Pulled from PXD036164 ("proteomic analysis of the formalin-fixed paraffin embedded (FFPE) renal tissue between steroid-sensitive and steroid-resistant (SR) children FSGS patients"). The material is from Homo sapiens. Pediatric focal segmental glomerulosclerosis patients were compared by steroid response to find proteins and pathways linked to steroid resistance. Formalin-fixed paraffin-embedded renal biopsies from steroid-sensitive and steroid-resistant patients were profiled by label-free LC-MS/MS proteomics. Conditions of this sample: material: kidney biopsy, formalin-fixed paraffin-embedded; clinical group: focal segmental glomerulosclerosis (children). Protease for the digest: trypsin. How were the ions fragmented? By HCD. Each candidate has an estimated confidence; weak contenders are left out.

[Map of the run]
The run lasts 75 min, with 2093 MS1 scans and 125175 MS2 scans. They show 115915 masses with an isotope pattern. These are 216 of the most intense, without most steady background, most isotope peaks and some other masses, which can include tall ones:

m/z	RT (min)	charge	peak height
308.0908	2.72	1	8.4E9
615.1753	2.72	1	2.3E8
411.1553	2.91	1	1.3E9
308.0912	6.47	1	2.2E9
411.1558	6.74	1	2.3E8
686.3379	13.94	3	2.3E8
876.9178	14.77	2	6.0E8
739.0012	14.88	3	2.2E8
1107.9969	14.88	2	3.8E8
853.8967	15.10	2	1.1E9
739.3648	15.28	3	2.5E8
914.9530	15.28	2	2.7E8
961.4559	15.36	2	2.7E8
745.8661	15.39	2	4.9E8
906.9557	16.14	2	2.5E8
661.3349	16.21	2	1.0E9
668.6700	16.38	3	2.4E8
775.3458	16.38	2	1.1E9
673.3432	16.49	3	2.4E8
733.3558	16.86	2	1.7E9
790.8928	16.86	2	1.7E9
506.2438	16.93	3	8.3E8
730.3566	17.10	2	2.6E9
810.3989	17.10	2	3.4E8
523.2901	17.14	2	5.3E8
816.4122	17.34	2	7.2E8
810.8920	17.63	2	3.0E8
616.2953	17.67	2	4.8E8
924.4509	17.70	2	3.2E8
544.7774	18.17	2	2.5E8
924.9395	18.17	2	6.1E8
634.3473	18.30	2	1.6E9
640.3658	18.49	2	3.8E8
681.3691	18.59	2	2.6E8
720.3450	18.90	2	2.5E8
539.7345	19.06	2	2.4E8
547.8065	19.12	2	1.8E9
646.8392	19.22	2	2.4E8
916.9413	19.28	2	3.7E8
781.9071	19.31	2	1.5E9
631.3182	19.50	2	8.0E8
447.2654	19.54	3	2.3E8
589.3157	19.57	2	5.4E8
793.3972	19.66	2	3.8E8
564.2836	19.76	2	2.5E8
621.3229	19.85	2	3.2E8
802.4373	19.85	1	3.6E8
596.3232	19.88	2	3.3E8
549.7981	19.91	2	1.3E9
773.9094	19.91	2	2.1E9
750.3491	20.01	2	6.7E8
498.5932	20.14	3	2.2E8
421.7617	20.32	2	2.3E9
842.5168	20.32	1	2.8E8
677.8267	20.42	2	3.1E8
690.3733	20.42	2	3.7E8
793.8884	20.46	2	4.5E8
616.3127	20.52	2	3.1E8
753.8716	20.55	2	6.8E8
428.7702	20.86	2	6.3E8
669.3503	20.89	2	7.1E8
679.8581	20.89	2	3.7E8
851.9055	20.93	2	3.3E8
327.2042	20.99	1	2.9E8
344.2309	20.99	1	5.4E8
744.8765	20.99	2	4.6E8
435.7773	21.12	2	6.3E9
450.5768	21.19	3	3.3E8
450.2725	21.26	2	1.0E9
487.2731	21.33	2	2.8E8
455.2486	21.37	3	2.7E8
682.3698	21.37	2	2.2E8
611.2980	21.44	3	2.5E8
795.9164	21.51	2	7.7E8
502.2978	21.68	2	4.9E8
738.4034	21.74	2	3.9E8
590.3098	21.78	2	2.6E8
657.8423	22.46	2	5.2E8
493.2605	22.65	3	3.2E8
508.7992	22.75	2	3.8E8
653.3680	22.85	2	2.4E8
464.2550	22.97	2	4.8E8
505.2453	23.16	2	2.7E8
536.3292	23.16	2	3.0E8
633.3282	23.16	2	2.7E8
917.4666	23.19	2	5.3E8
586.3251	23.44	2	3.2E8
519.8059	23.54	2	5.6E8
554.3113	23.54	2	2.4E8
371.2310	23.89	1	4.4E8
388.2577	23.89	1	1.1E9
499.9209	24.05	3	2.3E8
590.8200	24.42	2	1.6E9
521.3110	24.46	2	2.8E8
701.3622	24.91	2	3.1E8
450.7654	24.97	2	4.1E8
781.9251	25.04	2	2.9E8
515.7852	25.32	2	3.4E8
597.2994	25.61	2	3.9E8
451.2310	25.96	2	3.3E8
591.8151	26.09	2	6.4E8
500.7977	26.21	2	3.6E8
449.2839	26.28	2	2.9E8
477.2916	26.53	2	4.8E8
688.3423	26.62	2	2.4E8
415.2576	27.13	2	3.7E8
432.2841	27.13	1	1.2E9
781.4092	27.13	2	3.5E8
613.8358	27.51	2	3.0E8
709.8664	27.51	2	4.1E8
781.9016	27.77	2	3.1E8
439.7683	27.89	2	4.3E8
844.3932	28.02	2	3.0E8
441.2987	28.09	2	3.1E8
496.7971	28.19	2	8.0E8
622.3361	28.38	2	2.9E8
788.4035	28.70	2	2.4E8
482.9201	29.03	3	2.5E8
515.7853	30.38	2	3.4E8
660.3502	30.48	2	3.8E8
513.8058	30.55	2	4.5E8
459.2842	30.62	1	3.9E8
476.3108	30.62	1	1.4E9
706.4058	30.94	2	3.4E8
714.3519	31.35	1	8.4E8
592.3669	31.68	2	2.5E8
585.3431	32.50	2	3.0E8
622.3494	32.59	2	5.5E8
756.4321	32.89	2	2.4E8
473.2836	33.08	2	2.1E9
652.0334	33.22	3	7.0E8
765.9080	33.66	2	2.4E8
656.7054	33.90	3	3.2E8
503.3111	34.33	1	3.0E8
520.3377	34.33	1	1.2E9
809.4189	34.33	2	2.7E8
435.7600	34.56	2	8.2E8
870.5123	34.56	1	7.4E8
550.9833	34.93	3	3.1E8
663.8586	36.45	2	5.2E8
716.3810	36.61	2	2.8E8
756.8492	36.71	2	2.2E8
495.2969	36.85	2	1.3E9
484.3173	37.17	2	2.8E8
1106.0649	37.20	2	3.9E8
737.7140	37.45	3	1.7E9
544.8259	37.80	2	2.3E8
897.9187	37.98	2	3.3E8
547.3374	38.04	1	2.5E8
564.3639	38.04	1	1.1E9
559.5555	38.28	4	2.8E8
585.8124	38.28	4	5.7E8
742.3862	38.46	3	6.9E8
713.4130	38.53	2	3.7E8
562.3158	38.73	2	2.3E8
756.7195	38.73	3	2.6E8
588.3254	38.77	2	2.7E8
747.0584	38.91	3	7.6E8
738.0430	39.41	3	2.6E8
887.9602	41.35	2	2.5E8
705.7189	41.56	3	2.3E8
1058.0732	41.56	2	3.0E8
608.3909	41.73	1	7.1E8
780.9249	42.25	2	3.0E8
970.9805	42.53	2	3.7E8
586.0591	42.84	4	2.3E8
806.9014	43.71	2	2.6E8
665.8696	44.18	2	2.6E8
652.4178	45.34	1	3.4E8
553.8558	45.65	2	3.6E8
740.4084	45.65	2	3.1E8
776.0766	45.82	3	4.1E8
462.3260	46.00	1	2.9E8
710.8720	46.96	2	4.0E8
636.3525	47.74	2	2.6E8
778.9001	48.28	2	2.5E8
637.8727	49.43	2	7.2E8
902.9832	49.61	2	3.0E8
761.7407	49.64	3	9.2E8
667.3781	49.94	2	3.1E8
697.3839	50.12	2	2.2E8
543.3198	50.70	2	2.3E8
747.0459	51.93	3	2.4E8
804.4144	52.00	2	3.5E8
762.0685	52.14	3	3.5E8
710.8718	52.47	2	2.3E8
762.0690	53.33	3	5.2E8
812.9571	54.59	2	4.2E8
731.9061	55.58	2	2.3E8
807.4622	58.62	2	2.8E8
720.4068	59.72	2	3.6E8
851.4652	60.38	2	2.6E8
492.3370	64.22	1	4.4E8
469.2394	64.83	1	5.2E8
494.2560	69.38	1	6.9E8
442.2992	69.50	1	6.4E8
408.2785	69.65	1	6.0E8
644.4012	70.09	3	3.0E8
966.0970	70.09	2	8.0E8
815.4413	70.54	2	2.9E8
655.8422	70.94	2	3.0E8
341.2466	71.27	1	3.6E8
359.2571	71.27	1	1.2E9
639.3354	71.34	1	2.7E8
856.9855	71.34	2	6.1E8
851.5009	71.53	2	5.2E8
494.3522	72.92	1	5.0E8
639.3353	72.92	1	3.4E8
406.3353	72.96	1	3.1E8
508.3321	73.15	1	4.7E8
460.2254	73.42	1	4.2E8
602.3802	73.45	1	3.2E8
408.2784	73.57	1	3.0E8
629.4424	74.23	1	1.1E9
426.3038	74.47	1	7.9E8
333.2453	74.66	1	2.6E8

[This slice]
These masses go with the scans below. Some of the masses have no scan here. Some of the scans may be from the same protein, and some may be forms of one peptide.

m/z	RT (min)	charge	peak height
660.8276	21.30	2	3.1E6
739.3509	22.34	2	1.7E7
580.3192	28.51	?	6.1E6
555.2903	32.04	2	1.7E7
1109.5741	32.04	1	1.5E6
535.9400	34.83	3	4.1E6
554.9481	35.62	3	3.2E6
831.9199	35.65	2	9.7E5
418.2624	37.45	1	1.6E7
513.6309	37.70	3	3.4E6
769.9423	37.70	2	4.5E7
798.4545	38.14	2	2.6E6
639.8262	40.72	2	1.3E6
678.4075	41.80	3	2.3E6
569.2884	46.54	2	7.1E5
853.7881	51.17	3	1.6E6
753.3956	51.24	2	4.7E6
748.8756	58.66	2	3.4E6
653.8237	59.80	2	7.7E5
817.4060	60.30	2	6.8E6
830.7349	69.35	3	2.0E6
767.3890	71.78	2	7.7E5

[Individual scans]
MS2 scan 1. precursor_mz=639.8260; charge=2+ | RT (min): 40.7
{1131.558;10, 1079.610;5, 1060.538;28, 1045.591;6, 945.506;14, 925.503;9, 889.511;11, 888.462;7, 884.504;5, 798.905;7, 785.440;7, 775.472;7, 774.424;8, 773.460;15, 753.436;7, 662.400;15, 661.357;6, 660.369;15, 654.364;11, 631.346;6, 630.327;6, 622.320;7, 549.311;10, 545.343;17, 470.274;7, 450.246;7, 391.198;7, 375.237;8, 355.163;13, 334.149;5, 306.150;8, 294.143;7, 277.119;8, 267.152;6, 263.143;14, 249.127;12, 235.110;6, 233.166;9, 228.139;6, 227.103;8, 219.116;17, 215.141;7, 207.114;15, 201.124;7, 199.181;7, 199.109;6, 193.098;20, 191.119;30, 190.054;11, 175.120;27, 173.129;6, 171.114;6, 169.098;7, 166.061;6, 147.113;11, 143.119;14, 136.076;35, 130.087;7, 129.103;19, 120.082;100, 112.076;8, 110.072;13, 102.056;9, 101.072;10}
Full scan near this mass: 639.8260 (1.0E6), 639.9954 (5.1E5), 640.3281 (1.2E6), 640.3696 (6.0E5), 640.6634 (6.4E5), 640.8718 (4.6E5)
Best candidate: FADGDLDAVLSR (confident, 99%)
Peak annotations: {"175.120": "y(1)", "375.237": "y(3)", "545.343": "y(5)", "660.369": "y(6)", "773.460": "y(7)", "888.462": "y(8)", "945.506": "y(9)", "1060.538": "y(10)", "1131.558": "y(11)", "219.116": "b(2)", "191.119": "a(2)", "306.150": "a(3)", "120.082": "imm F"}

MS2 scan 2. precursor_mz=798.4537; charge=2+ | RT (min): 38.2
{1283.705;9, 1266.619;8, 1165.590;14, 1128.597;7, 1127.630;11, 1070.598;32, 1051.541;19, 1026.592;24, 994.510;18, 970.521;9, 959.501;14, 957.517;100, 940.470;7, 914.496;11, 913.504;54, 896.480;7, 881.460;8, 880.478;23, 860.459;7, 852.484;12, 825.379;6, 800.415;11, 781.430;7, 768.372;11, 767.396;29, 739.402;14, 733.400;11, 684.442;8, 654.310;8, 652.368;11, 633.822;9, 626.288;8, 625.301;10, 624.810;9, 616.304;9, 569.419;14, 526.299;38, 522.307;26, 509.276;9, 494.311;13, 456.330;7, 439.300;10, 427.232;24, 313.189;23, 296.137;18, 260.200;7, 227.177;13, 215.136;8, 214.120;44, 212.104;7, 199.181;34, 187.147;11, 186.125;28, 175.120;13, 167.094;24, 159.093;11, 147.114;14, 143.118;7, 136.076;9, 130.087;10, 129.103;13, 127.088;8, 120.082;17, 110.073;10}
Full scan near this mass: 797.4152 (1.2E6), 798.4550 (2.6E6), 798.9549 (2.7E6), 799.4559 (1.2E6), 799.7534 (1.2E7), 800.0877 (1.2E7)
Best candidate: (+57.02)-GVVNVLPGSGSLVGQR (likely, 75%)
Peak annotations: {"175.120": "y(1)", "860.459": "y(9)", "957.517": "y(10)", "1070.598": "y(11)", "1283.705": "y(13)", "214.120": "b(2)", "313.189": "b(3)", "427.232": "b(4)", "526.299": "b(5)", "509.276": "b(5)-17", "186.125": "a(2)"}

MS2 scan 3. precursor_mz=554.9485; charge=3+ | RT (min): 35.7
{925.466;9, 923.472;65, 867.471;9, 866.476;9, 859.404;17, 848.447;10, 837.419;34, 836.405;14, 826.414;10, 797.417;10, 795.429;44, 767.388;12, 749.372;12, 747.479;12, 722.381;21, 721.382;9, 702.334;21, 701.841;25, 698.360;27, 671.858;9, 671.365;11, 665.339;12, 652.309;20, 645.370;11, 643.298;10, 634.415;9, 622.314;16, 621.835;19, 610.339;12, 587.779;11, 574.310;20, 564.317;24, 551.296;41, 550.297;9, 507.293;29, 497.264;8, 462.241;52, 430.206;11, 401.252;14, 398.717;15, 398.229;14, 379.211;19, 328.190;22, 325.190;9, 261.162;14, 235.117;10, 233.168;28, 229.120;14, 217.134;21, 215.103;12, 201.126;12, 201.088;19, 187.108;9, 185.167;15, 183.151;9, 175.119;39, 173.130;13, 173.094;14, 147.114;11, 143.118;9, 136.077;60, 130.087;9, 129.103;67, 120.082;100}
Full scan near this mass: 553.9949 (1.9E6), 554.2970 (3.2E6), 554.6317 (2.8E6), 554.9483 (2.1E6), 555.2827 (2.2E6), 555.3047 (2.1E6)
Best candidate: LFVEDSIH(+57.02)DEFVR (likely, 70%)
Peak annotations: {"175.119": "y(1)", "550.297": "y(4)", "859.404": "y(6)", "430.206": "y(6)^2", "587.779": "y(9)^2", "652.309": "y(10)^2", "701.841": "y(11)^2", "261.162": "b(2)", "643.298": "y(10)-18^2", "233.168": "a(2)", "120.082": "imm F"}

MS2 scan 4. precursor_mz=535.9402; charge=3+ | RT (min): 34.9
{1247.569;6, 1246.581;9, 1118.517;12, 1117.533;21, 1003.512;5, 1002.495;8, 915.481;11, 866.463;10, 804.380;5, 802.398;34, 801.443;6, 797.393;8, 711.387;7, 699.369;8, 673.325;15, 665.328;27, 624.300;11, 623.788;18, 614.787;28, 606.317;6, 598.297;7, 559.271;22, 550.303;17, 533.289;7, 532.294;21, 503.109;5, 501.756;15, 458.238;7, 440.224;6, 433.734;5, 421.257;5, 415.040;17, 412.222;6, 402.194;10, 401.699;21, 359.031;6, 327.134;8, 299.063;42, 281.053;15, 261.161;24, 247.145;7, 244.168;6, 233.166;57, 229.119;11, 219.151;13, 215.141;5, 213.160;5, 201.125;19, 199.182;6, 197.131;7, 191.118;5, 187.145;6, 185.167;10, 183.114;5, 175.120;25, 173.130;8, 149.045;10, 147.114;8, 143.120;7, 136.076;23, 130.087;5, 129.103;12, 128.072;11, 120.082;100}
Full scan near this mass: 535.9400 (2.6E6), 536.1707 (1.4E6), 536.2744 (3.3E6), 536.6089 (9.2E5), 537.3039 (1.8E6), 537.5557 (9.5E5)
Best candidate: LFVEDSIHDEFVR (confident, 99%)
Peak annotations: {"175.120": "y(1)", "421.257": "y(3)", "550.303": "y(4)", "665.328": "y(5)", "802.398": "y(6)", "401.699": "y(6)^2", "915.481": "y(7)", "458.238": "y(7)^2", "1002.495": "y(8)", "501.756": "y(8)^2", "1117.533": "y(9)", "559.271": "y(9)^2", "1246.581": "y(10)", "623.788": "y(10)^2", "673.325": "y(11)^2", "261.161": "b(2)", "532.294": "y(4)-18", "614.787": "y(10)-18^2", "233.166": "a(2)", "173.130": "internal SI-28", "183.114": "internal SI-18", "201.125": "internal SI", "219.151": "internal FV-28", "229.119": "internal VE", "247.145": "internal FV", "120.082": "imm F"}

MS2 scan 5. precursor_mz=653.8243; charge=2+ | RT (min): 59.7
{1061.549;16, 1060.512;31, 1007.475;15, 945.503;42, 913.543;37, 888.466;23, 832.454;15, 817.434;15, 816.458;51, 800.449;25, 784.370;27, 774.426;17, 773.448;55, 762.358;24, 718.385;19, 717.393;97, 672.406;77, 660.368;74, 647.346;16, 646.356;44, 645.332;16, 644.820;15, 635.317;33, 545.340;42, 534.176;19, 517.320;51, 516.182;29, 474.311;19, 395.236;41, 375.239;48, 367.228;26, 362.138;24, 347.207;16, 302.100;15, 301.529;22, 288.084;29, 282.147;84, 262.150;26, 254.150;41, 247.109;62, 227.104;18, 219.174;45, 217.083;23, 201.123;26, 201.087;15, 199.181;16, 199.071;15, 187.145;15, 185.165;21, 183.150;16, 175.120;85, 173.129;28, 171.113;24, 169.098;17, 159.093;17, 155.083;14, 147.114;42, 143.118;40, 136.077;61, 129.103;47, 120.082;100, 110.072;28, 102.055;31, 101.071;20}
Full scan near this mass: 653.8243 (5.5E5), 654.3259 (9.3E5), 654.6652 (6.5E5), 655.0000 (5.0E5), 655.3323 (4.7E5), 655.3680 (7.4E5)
Against scan 1, this peptide measures about 28.00 Da heavier. The peaks in common include that scan's y(1), y(3), y(5), y(6), y(7), y(8) and y(9). Shifted by that mass: scan 1's b(2) to 247.109.
Best candidate: (+27.99)-FADGDLDAVLSR (probable, 85%)
Peak annotations: {"175.120": "y(1)", "262.150": "y(2)", "375.239": "y(3)", "474.311": "y(4)", "545.340": "y(5)", "660.368": "y(6)", "773.448": "y(7)", "888.466": "y(8)", "945.503": "y(9)", "1060.512": "y(10)", "247.109": "b(2)", "362.138": "b(3)", "534.176": "b(5)", "516.182": "b(5)-18", "644.820": "p-18^2", "288.084": "internal DGD", "120.082": "imm F"}

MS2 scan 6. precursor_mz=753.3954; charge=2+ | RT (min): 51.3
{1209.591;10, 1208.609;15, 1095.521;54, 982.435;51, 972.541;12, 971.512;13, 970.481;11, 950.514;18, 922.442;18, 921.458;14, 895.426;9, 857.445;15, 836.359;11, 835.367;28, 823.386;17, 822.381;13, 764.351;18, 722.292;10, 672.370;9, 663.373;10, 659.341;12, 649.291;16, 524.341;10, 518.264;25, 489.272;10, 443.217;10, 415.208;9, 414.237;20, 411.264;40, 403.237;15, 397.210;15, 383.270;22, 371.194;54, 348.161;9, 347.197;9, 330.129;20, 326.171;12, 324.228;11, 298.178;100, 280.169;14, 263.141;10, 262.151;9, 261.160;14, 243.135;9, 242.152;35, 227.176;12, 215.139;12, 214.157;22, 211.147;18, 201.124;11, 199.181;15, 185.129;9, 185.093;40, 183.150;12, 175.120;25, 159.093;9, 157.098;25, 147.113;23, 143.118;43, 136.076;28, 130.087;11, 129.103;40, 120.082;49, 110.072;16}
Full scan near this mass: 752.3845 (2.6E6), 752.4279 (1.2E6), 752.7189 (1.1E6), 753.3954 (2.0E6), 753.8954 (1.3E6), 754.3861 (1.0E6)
Best candidate: SPLIIFADC(+57.02)DLNK (confident, 99%)
Peak annotations: {"147.113": "y(1)", "261.160": "y(2)", "489.272": "y(4)", "649.291": "y(5)", "835.367": "y(7)", "982.435": "y(8)", "1095.521": "y(9)", "1208.609": "y(10)", "185.093": "b(2)", "298.178": "b(3)", "411.264": "b(4)", "524.341": "b(5)", "129.103": "y(1)-18", "130.087": "y(1)-17", "280.169": "b(3)-18", "157.098": "a(2)", "383.270": "a(4)", "324.228": "internal PLI", "120.082": "imm F"}

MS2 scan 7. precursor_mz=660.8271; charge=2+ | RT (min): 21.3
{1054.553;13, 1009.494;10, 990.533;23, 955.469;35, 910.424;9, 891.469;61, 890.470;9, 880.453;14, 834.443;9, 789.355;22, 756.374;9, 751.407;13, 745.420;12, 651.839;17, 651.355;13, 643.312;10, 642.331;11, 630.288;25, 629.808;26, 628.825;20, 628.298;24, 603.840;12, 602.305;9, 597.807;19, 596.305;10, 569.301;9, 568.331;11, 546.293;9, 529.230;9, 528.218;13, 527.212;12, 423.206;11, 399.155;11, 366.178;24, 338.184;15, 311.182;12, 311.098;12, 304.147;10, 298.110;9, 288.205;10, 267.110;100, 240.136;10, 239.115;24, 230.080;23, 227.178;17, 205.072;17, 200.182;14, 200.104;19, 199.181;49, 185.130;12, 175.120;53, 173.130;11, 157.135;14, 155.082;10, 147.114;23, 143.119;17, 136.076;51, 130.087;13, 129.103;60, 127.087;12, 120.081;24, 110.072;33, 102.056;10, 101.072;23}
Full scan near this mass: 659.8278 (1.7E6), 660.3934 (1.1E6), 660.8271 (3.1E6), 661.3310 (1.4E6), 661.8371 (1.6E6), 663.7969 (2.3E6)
Best candidate: (+27.99)-THVGM(+15.99)SIQTFR (probable, 85%)
Peak annotations: {"175.120": "y(1)", "751.407": "y(6)", "955.469": "y(8)", "1054.553": "y(9)", "596.305": "y(10)^2", "267.110": "b(2)", "366.178": "b(3)", "423.206": "b(4)", "891.469": "y(8)-64", "102.056": "a(1)", "239.115": "a(2)", "338.184": "a(3)", "628.825": "p-64^2", "101.072": "imm Q", "110.072": "imm H", "120.081": "imm F"}

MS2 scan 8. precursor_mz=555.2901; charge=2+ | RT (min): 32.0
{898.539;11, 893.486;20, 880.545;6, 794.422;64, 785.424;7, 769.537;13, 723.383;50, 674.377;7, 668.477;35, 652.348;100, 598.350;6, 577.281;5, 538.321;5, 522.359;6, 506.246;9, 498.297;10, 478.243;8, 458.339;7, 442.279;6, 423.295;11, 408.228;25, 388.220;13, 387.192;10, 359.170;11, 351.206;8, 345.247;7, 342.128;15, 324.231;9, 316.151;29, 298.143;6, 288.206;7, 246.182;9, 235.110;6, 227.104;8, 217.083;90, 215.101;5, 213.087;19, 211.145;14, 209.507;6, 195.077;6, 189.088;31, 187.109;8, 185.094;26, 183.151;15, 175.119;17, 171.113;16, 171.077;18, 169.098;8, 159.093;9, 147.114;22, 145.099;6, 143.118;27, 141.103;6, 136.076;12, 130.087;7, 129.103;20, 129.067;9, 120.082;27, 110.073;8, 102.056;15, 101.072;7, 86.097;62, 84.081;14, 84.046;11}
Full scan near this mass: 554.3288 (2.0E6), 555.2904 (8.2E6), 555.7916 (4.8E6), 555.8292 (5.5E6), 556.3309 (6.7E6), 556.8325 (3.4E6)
Best candidate: TDVAAPFGGFK (confident, 99%)
Peak annotations: {"147.114": "y(1)", "351.206": "y(3)", "408.228": "y(4)", "652.348": "y(6)", "723.383": "y(7)", "794.422": "y(8)", "893.486": "y(9)", "217.083": "b(2)", "316.151": "b(3)", "387.192": "b(4)", "129.103": "y(1)-18", "130.087": "y(1)-17", "298.143": "b(3)-18", "189.088": "a(2)", "141.103": "internal AP-28", "143.118": "internal VA-28", "169.098": "internal AP", "171.113": "internal VA", "359.170": "internal PFGG", "506.246": "internal PFGGF", "84.081": "imm K-17", "120.082": "imm F"}

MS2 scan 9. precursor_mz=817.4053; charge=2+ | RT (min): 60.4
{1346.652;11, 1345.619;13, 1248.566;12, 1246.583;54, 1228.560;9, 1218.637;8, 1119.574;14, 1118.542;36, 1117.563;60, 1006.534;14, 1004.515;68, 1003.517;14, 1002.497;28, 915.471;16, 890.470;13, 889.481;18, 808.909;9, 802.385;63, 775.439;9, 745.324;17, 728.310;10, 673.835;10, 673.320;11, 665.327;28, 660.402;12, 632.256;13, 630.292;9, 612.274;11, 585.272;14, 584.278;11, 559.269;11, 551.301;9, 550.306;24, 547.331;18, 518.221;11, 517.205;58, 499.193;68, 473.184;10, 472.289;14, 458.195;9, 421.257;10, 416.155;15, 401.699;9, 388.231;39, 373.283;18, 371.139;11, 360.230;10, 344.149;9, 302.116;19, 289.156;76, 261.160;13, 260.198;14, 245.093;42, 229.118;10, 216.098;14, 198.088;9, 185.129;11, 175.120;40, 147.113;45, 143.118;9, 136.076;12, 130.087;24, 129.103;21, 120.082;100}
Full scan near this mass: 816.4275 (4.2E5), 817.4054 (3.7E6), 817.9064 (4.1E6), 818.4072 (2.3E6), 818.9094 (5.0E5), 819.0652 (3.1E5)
Compared with scan 4, the neutral mass is about 28.00 Da heavier. Shared peaks include that scan's y(5), y(6), y(6)^2, y(7), y(8), y(9)^2, y(10) and y(11)^2. Moved by the same mass: that scan's b(2) to 289.156.
Best candidate: (+27.99)-LFVEDSIHDEFVR (probable, 85%)
Peak annotations: {"175.120": "y(1)", "421.257": "y(3)", "550.306": "y(4)", "665.327": "y(5)", "802.385": "y(6)", "401.699": "y(6)^2", "915.471": "y(7)", "1002.497": "y(8)", "559.269": "y(9)^2", "1246.583": "y(10)", "1345.619": "y(11)", "673.320": "y(11)^2", "289.156": "b(2)", "388.231": "b(3)", "1228.560": "y(10)-18", "261.160": "a(2)", "360.230": "a(3)", "344.149": "internal VED", "120.082": "imm F"}

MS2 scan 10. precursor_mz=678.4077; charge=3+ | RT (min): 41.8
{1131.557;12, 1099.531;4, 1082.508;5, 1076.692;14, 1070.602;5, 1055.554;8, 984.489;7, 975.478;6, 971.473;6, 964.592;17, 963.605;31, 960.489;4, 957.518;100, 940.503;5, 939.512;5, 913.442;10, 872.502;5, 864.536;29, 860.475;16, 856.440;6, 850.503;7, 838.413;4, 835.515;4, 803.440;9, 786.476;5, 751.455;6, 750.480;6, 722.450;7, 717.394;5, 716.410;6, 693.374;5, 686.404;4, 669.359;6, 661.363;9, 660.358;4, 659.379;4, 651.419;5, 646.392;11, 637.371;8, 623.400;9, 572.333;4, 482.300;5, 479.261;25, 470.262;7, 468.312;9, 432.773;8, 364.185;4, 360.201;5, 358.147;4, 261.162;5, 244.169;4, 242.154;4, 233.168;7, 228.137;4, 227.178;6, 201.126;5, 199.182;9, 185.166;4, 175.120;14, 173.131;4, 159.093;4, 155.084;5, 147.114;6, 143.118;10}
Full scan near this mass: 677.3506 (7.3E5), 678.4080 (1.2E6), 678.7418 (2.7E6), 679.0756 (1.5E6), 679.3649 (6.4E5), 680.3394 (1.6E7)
Best candidate: AGIPK(+28.03)GVVNVLPGSGSLVGQR (likely, 80%)
Peak annotations: {"175.120": "y(1)", "360.201": "y(3)", "659.379": "y(6)", "716.410": "y(7)", "803.440": "y(8)", "860.475": "y(9)", "957.518": "y(10)", "479.261": "y(10)^2", "1070.602": "y(11)", "242.154": "b(3)", "651.419": "b(7)", "750.480": "b(8)", "864.536": "b(9)", "432.773": "b(9)^2", "963.605": "b(10)", "482.300": "b(10)^2", "1076.692": "b(11)", "939.512": "y(10)-18", "940.503": "y(10)-17", "470.262": "y(10)-18^2", "155.084": "internal PG", "173.131": "internal SL-28", "201.126": "internal SL"}

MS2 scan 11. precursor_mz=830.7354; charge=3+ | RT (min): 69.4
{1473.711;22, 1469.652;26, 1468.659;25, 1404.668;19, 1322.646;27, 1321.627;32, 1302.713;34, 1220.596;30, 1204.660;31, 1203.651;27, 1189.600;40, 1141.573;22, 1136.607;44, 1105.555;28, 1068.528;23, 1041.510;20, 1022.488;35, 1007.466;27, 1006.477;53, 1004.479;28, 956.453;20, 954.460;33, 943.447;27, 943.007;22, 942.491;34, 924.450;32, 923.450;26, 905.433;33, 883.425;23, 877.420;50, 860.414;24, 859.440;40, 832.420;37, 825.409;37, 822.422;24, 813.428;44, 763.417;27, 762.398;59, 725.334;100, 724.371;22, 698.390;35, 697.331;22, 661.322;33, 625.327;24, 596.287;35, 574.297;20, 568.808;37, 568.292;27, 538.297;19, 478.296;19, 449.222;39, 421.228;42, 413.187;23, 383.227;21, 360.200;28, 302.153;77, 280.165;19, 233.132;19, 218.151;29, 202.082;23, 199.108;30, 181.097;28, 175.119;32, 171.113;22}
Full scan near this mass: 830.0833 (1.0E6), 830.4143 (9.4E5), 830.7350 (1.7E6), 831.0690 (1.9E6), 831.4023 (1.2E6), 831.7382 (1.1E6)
Best candidate: PGFFFEPTVFTDVEDHM(+15.99)FIAK (confident, 99%)
Peak annotations: {"218.151": "y(2)", "478.296": "y(4)", "625.327": "y(5)", "762.398": "y(6)", "877.420": "y(7)", "1006.477": "y(8)", "1105.555": "y(9)", "1321.627": "y(11)", "1468.659": "y(12)", "883.425": "y(15)^2", "302.153": "b(3)", "449.222": "b(4)", "596.287": "b(5)", "725.334": "b(6)", "1022.488": "b(9)", "813.428": "y(7)-64", "860.414": "y(7)-17", "905.433": "b(8)-18", "1004.479": "b(9)-18", "421.228": "a(4)", "568.292": "a(5)", "661.322": "internal PTVFTD", "1469.652": "y(12) isotope"}

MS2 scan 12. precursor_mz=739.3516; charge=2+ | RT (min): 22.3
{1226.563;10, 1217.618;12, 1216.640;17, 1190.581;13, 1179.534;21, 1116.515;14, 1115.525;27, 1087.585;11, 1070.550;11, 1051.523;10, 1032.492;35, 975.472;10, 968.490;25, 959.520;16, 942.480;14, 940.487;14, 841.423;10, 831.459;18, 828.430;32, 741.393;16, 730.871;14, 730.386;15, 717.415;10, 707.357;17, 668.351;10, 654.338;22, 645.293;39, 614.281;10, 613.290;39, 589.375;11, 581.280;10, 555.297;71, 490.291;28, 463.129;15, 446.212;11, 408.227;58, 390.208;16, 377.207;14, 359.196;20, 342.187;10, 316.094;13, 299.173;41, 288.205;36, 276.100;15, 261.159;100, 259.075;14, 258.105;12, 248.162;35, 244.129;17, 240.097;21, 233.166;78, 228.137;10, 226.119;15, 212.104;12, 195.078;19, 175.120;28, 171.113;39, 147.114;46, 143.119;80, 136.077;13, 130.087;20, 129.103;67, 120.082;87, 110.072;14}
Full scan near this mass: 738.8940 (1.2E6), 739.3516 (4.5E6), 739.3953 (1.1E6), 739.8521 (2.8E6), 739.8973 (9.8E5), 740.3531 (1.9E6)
Best candidate: AVQM(+15.99)GM(+15.99)SSVFFNK (confident, 99%)
Peak annotations: {"147.114": "y(1)", "261.159": "y(2)", "408.227": "y(3)", "555.297": "y(4)", "741.393": "y(6)", "828.430": "y(7)", "975.472": "y(8)", "1032.492": "y(9)", "1179.534": "y(10)", "171.113": "b(2)", "299.173": "b(3)", "446.212": "b(4)", "129.103": "y(1)-18", "130.087": "y(1)-17", "244.129": "y(2)-17", "968.490": "y(9)-64", "1115.525": "y(10)-64", "645.293": "y(11)-18^2", "143.119": "a(2)", "228.137": "internal VQ", "120.082": "imm F"}
Apparently also in the isolation window: FLEQQNQVLETK/2 at m/z 738.89, with y(2) 248.162, y(3) 377.207, b(3) 390.208, y(4) 490.291, y(6) 717.415, y(7) 831.459, y(8) 959.520, y(9) 1087.585

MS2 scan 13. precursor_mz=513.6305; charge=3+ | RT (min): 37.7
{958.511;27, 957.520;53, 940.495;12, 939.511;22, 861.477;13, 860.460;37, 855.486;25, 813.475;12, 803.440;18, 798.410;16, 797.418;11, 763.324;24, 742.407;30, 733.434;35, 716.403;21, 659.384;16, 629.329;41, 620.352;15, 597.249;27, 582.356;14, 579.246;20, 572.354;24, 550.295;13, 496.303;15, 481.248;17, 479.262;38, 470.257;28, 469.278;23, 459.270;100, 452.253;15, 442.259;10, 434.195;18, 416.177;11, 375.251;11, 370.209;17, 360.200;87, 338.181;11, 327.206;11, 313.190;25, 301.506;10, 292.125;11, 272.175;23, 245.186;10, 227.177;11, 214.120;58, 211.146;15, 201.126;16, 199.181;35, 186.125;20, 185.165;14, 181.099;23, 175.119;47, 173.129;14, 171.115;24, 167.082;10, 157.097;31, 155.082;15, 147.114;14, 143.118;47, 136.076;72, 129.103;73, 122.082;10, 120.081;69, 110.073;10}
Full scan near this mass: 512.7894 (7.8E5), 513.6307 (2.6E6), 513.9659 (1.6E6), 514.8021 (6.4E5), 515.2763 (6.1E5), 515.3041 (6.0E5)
Best candidate: GVVNVLPGSGSLVGQR (confident, 99%)
Peak annotations: {"175.119": "y(1)", "360.200": "y(3)", "459.270": "y(4)", "572.354": "y(5)", "659.384": "y(6)", "716.403": "y(7)", "803.440": "y(8)", "860.460": "y(9)", "957.520": "y(10)", "479.262": "y(10)^2", "157.097": "b(2)", "370.209": "b(4)", "469.278": "b(5)", "939.511": "y(10)-18", "940.495": "y(10)-17", "470.257": "y(10)-18^2", "452.253": "b(5)-17", "129.103": "a(2)", "155.082": "internal PG", "173.129": "internal SL-28", "186.125": "internal VN-28", "201.126": "internal SL", "211.146": "internal LP", "214.120": "internal VN", "313.190": "internal VVN", "327.206": "internal NVL"}

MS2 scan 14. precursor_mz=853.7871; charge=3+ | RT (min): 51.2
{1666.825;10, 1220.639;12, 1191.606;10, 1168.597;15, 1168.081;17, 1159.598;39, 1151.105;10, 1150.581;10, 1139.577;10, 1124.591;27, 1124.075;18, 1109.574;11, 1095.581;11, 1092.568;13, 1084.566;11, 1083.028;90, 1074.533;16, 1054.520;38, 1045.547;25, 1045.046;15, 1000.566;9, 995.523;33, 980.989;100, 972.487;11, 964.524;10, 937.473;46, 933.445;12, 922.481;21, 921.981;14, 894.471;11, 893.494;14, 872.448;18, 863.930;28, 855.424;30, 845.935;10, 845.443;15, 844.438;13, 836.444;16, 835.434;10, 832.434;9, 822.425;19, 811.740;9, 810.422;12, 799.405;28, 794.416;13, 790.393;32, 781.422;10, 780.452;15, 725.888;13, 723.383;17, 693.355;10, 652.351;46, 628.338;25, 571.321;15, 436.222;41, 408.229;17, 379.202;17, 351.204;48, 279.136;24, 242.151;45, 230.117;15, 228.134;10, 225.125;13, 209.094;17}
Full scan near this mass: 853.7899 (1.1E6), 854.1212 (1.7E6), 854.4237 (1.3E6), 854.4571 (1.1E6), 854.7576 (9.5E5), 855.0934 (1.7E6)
Compared with scan 8, this peptide measures about 1449.77 Da heavier. Recurring here: that scan's y(3), y(4), y(6), y(7), y(8) and y(9). Moved by the same mass: scan 8's b(2) to 1666.825 (b(15) here).
Best candidate: LQAGTVFVNTYNK(+14.02)TDVAAPFGGFK (likely, 75%)
Peak annotations: {"351.204": "y(3)", "408.229": "y(4)", "652.351": "y(6)", "723.383": "y(7)", "794.416": "y(8)", "893.494": "y(9)", "1109.574": "y(11)", "872.448": "y(16)^2", "921.981": "y(17)^2", "995.523": "y(18)^2", "1045.046": "y(19)^2", "1095.581": "y(20)^2", "1124.075": "y(21)^2", "1159.598": "y(22)^2", "242.151": "b(2)", "725.888": "b(13)^2", "1666.825": "b(15)", "863.930": "y(16)-17^2", "1150.581": "y(22)-18^2", "225.125": "b(2)-17", "1124.591": "b(22)-18^2", "230.117": "internal AGT", "922.481": "y(17)^2 isotope", "1045.547": "y(19)^2 isotope"}

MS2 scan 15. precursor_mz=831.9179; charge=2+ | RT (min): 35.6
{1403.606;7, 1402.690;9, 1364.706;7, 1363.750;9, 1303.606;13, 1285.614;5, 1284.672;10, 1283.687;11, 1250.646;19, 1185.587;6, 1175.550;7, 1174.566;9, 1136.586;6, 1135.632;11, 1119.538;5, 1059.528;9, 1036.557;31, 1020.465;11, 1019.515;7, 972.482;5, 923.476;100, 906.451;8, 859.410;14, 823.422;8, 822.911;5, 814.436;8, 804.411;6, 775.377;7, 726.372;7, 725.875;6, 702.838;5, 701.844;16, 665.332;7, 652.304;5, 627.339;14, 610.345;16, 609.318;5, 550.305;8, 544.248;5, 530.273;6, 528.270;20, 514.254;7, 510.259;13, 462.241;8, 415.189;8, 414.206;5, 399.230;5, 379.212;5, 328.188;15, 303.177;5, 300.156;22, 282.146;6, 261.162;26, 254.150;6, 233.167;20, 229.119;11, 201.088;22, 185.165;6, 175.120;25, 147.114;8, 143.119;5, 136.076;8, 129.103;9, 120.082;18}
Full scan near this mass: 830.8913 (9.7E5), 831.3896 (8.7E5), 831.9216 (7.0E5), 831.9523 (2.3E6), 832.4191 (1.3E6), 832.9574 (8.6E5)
Against scan 4, the neutral mass is about 57.02 Da heavier. Recurring here: scan 4's b(2), y(1), y(4) and y(5). Moved by the same mass, divided by the ion's charge: that scan's y(6) to 859.410, y(7) to 972.482, y(8) to 1059.528, y(8)^2 to 530.273, y(9) to 1174.566.
Best candidate: LFVEDSIH(+57.02)DEFVR (likely, 75%)
Peak annotations: {"175.120": "y(1)", "550.305": "y(4)", "665.332": "y(5)", "859.410": "y(6)", "972.482": "y(7)", "1059.528": "y(8)", "530.273": "y(8)^2", "1174.566": "y(9)", "1303.606": "y(10)", "652.304": "y(10)^2", "1402.690": "y(11)", "701.844": "y(11)^2", "775.377": "y(12)^2", "261.162": "b(2)", "804.411": "b(7)", "1285.614": "y(10)-18", "233.167": "a(2)", "822.911": "p-18^2", "120.082": "imm F"}

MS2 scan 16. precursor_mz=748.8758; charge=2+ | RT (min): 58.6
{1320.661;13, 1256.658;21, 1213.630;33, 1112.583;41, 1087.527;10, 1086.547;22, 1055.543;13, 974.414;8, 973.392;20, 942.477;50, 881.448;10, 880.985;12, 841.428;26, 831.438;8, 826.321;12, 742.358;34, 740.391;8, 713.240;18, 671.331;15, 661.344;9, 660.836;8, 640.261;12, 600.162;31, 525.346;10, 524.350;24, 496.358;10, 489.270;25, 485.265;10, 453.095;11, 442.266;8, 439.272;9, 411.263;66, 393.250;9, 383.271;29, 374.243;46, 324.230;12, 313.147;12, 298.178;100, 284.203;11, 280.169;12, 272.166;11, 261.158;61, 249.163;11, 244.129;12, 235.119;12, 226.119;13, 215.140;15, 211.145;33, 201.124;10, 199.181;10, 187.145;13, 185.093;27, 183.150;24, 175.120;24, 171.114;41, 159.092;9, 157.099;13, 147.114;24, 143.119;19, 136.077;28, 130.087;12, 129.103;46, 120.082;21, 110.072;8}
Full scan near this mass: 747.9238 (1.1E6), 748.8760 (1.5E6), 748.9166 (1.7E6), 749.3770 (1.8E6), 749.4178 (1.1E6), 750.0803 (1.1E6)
Against scan 6, this peptide measures about 9.04 Da lighter. The peaks in common include scan 6's b(2), b(3), b(4), b(5), y(1), y(2) and y(4). Moved by the same mass: that scan's y(5) to 640.261, y(8) to 973.392.
Best candidate: SPLIIFADC(+47.98)DLNK (probable, 90%)
Peak annotations: {"147.114": "y(1)", "261.158": "y(2)", "374.243": "y(3)", "489.270": "y(4)", "640.261": "y(5)", "973.392": "y(8)", "185.093": "b(2)", "298.178": "b(3)", "411.263": "b(4)", "524.350": "b(5)", "129.103": "y(1)-18", "130.087": "y(1)-17", "244.129": "y(2)-17", "280.169": "b(3)-18", "393.250": "b(4)-18", "157.099": "a(2)", "383.271": "a(4)", "324.230": "internal PLI", "453.095": "internal ADC(+47.98)D", "120.082": "imm F"}

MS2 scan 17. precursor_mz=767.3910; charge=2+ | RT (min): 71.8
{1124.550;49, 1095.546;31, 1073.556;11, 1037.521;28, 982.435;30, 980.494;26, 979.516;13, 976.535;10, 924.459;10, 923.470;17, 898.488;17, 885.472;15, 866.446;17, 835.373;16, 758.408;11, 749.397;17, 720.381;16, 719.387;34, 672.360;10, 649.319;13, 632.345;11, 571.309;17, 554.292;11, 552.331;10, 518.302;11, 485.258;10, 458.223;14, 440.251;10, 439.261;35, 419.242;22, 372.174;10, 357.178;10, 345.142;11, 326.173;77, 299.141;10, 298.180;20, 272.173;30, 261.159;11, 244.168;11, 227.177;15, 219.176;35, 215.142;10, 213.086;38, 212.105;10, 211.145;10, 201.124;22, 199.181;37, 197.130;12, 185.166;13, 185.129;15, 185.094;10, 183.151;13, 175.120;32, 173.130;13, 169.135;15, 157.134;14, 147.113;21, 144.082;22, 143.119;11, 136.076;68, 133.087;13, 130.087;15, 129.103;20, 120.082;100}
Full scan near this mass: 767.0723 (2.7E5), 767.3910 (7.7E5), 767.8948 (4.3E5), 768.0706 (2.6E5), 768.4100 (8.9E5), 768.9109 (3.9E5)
Compared with scan 6, this peptide measures about 27.99 Da heavier. Recurring here: scan 6's y(1), y(2), y(7) and y(8). Moved by the same mass: that scan's b(2) to 213.086, b(3) to 326.173, b(4) to 439.261, b(5) to 552.331.
Best candidate: (+27.99)-SPLIIFADC(+57.02)DLNK (probable, 85%)
Peak annotations: {"147.113": "y(1)", "261.159": "y(2)", "835.373": "y(7)", "982.435": "y(8)", "213.086": "b(2)", "326.173": "b(3)", "439.261": "b(4)", "552.331": "b(5)", "885.472": "b(8)", "129.103": "y(1)-18", "130.087": "y(1)-17", "185.094": "a(2)", "298.180": "a(3)", "120.082": "imm F"}

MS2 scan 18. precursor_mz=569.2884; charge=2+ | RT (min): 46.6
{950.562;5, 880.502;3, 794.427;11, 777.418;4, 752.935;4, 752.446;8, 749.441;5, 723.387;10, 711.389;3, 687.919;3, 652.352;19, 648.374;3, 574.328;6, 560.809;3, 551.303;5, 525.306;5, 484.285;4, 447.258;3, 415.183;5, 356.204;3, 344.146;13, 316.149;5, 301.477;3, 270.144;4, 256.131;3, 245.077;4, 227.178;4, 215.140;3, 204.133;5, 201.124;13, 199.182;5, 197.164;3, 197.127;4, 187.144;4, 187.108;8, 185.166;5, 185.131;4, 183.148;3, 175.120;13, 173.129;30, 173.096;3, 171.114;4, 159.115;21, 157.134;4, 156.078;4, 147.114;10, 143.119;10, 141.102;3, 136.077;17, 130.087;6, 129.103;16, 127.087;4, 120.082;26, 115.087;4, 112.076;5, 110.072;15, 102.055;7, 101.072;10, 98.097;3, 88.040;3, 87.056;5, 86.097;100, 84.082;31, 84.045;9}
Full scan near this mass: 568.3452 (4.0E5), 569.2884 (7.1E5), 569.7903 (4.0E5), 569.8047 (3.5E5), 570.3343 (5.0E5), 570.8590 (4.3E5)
Compared with scan 8, the neutral mass is about 28.00 Da heavier. Shared peaks include that scan's y(1), y(6), y(7) and y(8). Moved by the same mass: that scan's b(2) to 245.077, b(3) to 344.146, b(4) to 415.183.
Best candidate: (+27.99)-TDVAAPFGGFK (probable, 85%)
Peak annotations: {"147.114": "y(1)", "652.352": "y(6)", "723.387": "y(7)", "794.427": "y(8)", "447.258": "y(9)^2", "245.077": "b(2)", "344.146": "b(3)", "415.183": "b(4)", "129.103": "y(1)-18", "130.087": "y(1)-17", "102.055": "a(1)", "316.149": "a(3)", "84.082": "imm K-17", "88.040": "imm D", "120.082": "imm F"}

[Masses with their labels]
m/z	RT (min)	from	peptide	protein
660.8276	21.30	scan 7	(+27.99)-THVGM(+15.99)SIQTFR	ALDH1L1
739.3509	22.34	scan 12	AVQM(+15.99)GM(+15.99)SSVFFNK	ALDH1L1
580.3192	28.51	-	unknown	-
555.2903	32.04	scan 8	TDVAAPFGGFK	ALDH1L1
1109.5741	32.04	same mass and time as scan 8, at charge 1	TDVAAPFGGFK	ALDH1L1
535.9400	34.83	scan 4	LFVEDSIHDEFVR	ALDH1L1
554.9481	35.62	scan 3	LFVEDSIH(+57.02)DEFVR (uncertain)	ALDH1L1, if the peptide is right
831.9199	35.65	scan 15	LFVEDSIH(+57.02)DEFVR (uncertain)	ALDH1L1, if the peptide is right
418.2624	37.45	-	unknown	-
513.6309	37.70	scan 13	GVVNVLPGSGSLVGQR	ALDH1L1
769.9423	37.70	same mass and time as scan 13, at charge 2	GVVNVLPGSGSLVGQR	ALDH1L1
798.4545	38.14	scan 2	(+57.02)-GVVNVLPGSGSLVGQR (uncertain)	ALDH1L1, if the peptide is right
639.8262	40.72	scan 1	FADGDLDAVLSR	ALDH1L1
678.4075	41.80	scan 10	AGIPK(+28.03)GVVNVLPGSGSLVGQR (uncertain)	ALDH1L1, if the peptide is right
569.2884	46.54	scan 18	(+27.99)-TDVAAPFGGFK	ALDH1L1
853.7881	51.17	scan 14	LQAGTVFVNTYNK(+14.02)TDVAAPFGGFK (uncertain)	ALDH1L1, if the peptide is right
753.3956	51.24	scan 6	SPLIIFADC(+57.02)DLNK	ALDH1L1
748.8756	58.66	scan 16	SPLIIFADC(+47.98)DLNK	ALDH1L1
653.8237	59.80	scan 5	(+27.99)-FADGDLDAVLSR	ALDH1L1
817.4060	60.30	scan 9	(+27.99)-LFVEDSIHDEFVR	ALDH1L1
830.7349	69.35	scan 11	PGFFFEPTVFTDVEDHM(+15.99)FIAK	ALDH1L1
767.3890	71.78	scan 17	(+27.99)-SPLIIFADC(+57.02)DLNK	ALDH1L1

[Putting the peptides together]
- Scans 1, 4, 5, 6, 7, 8, 9, 11, 12, 13, 16, 17 and 18: 8 peptides of Cytosolic 10-formyltetrahydrofolate dehydrogenase (ALDH1L1, O75891). These scans cover residues 521-531, 621-636, 678-703, 713-725, 782-802, 815-826 and 866-876 of its 902 residues. Scans 2, 3, 10, 14 and 15 may belong here too.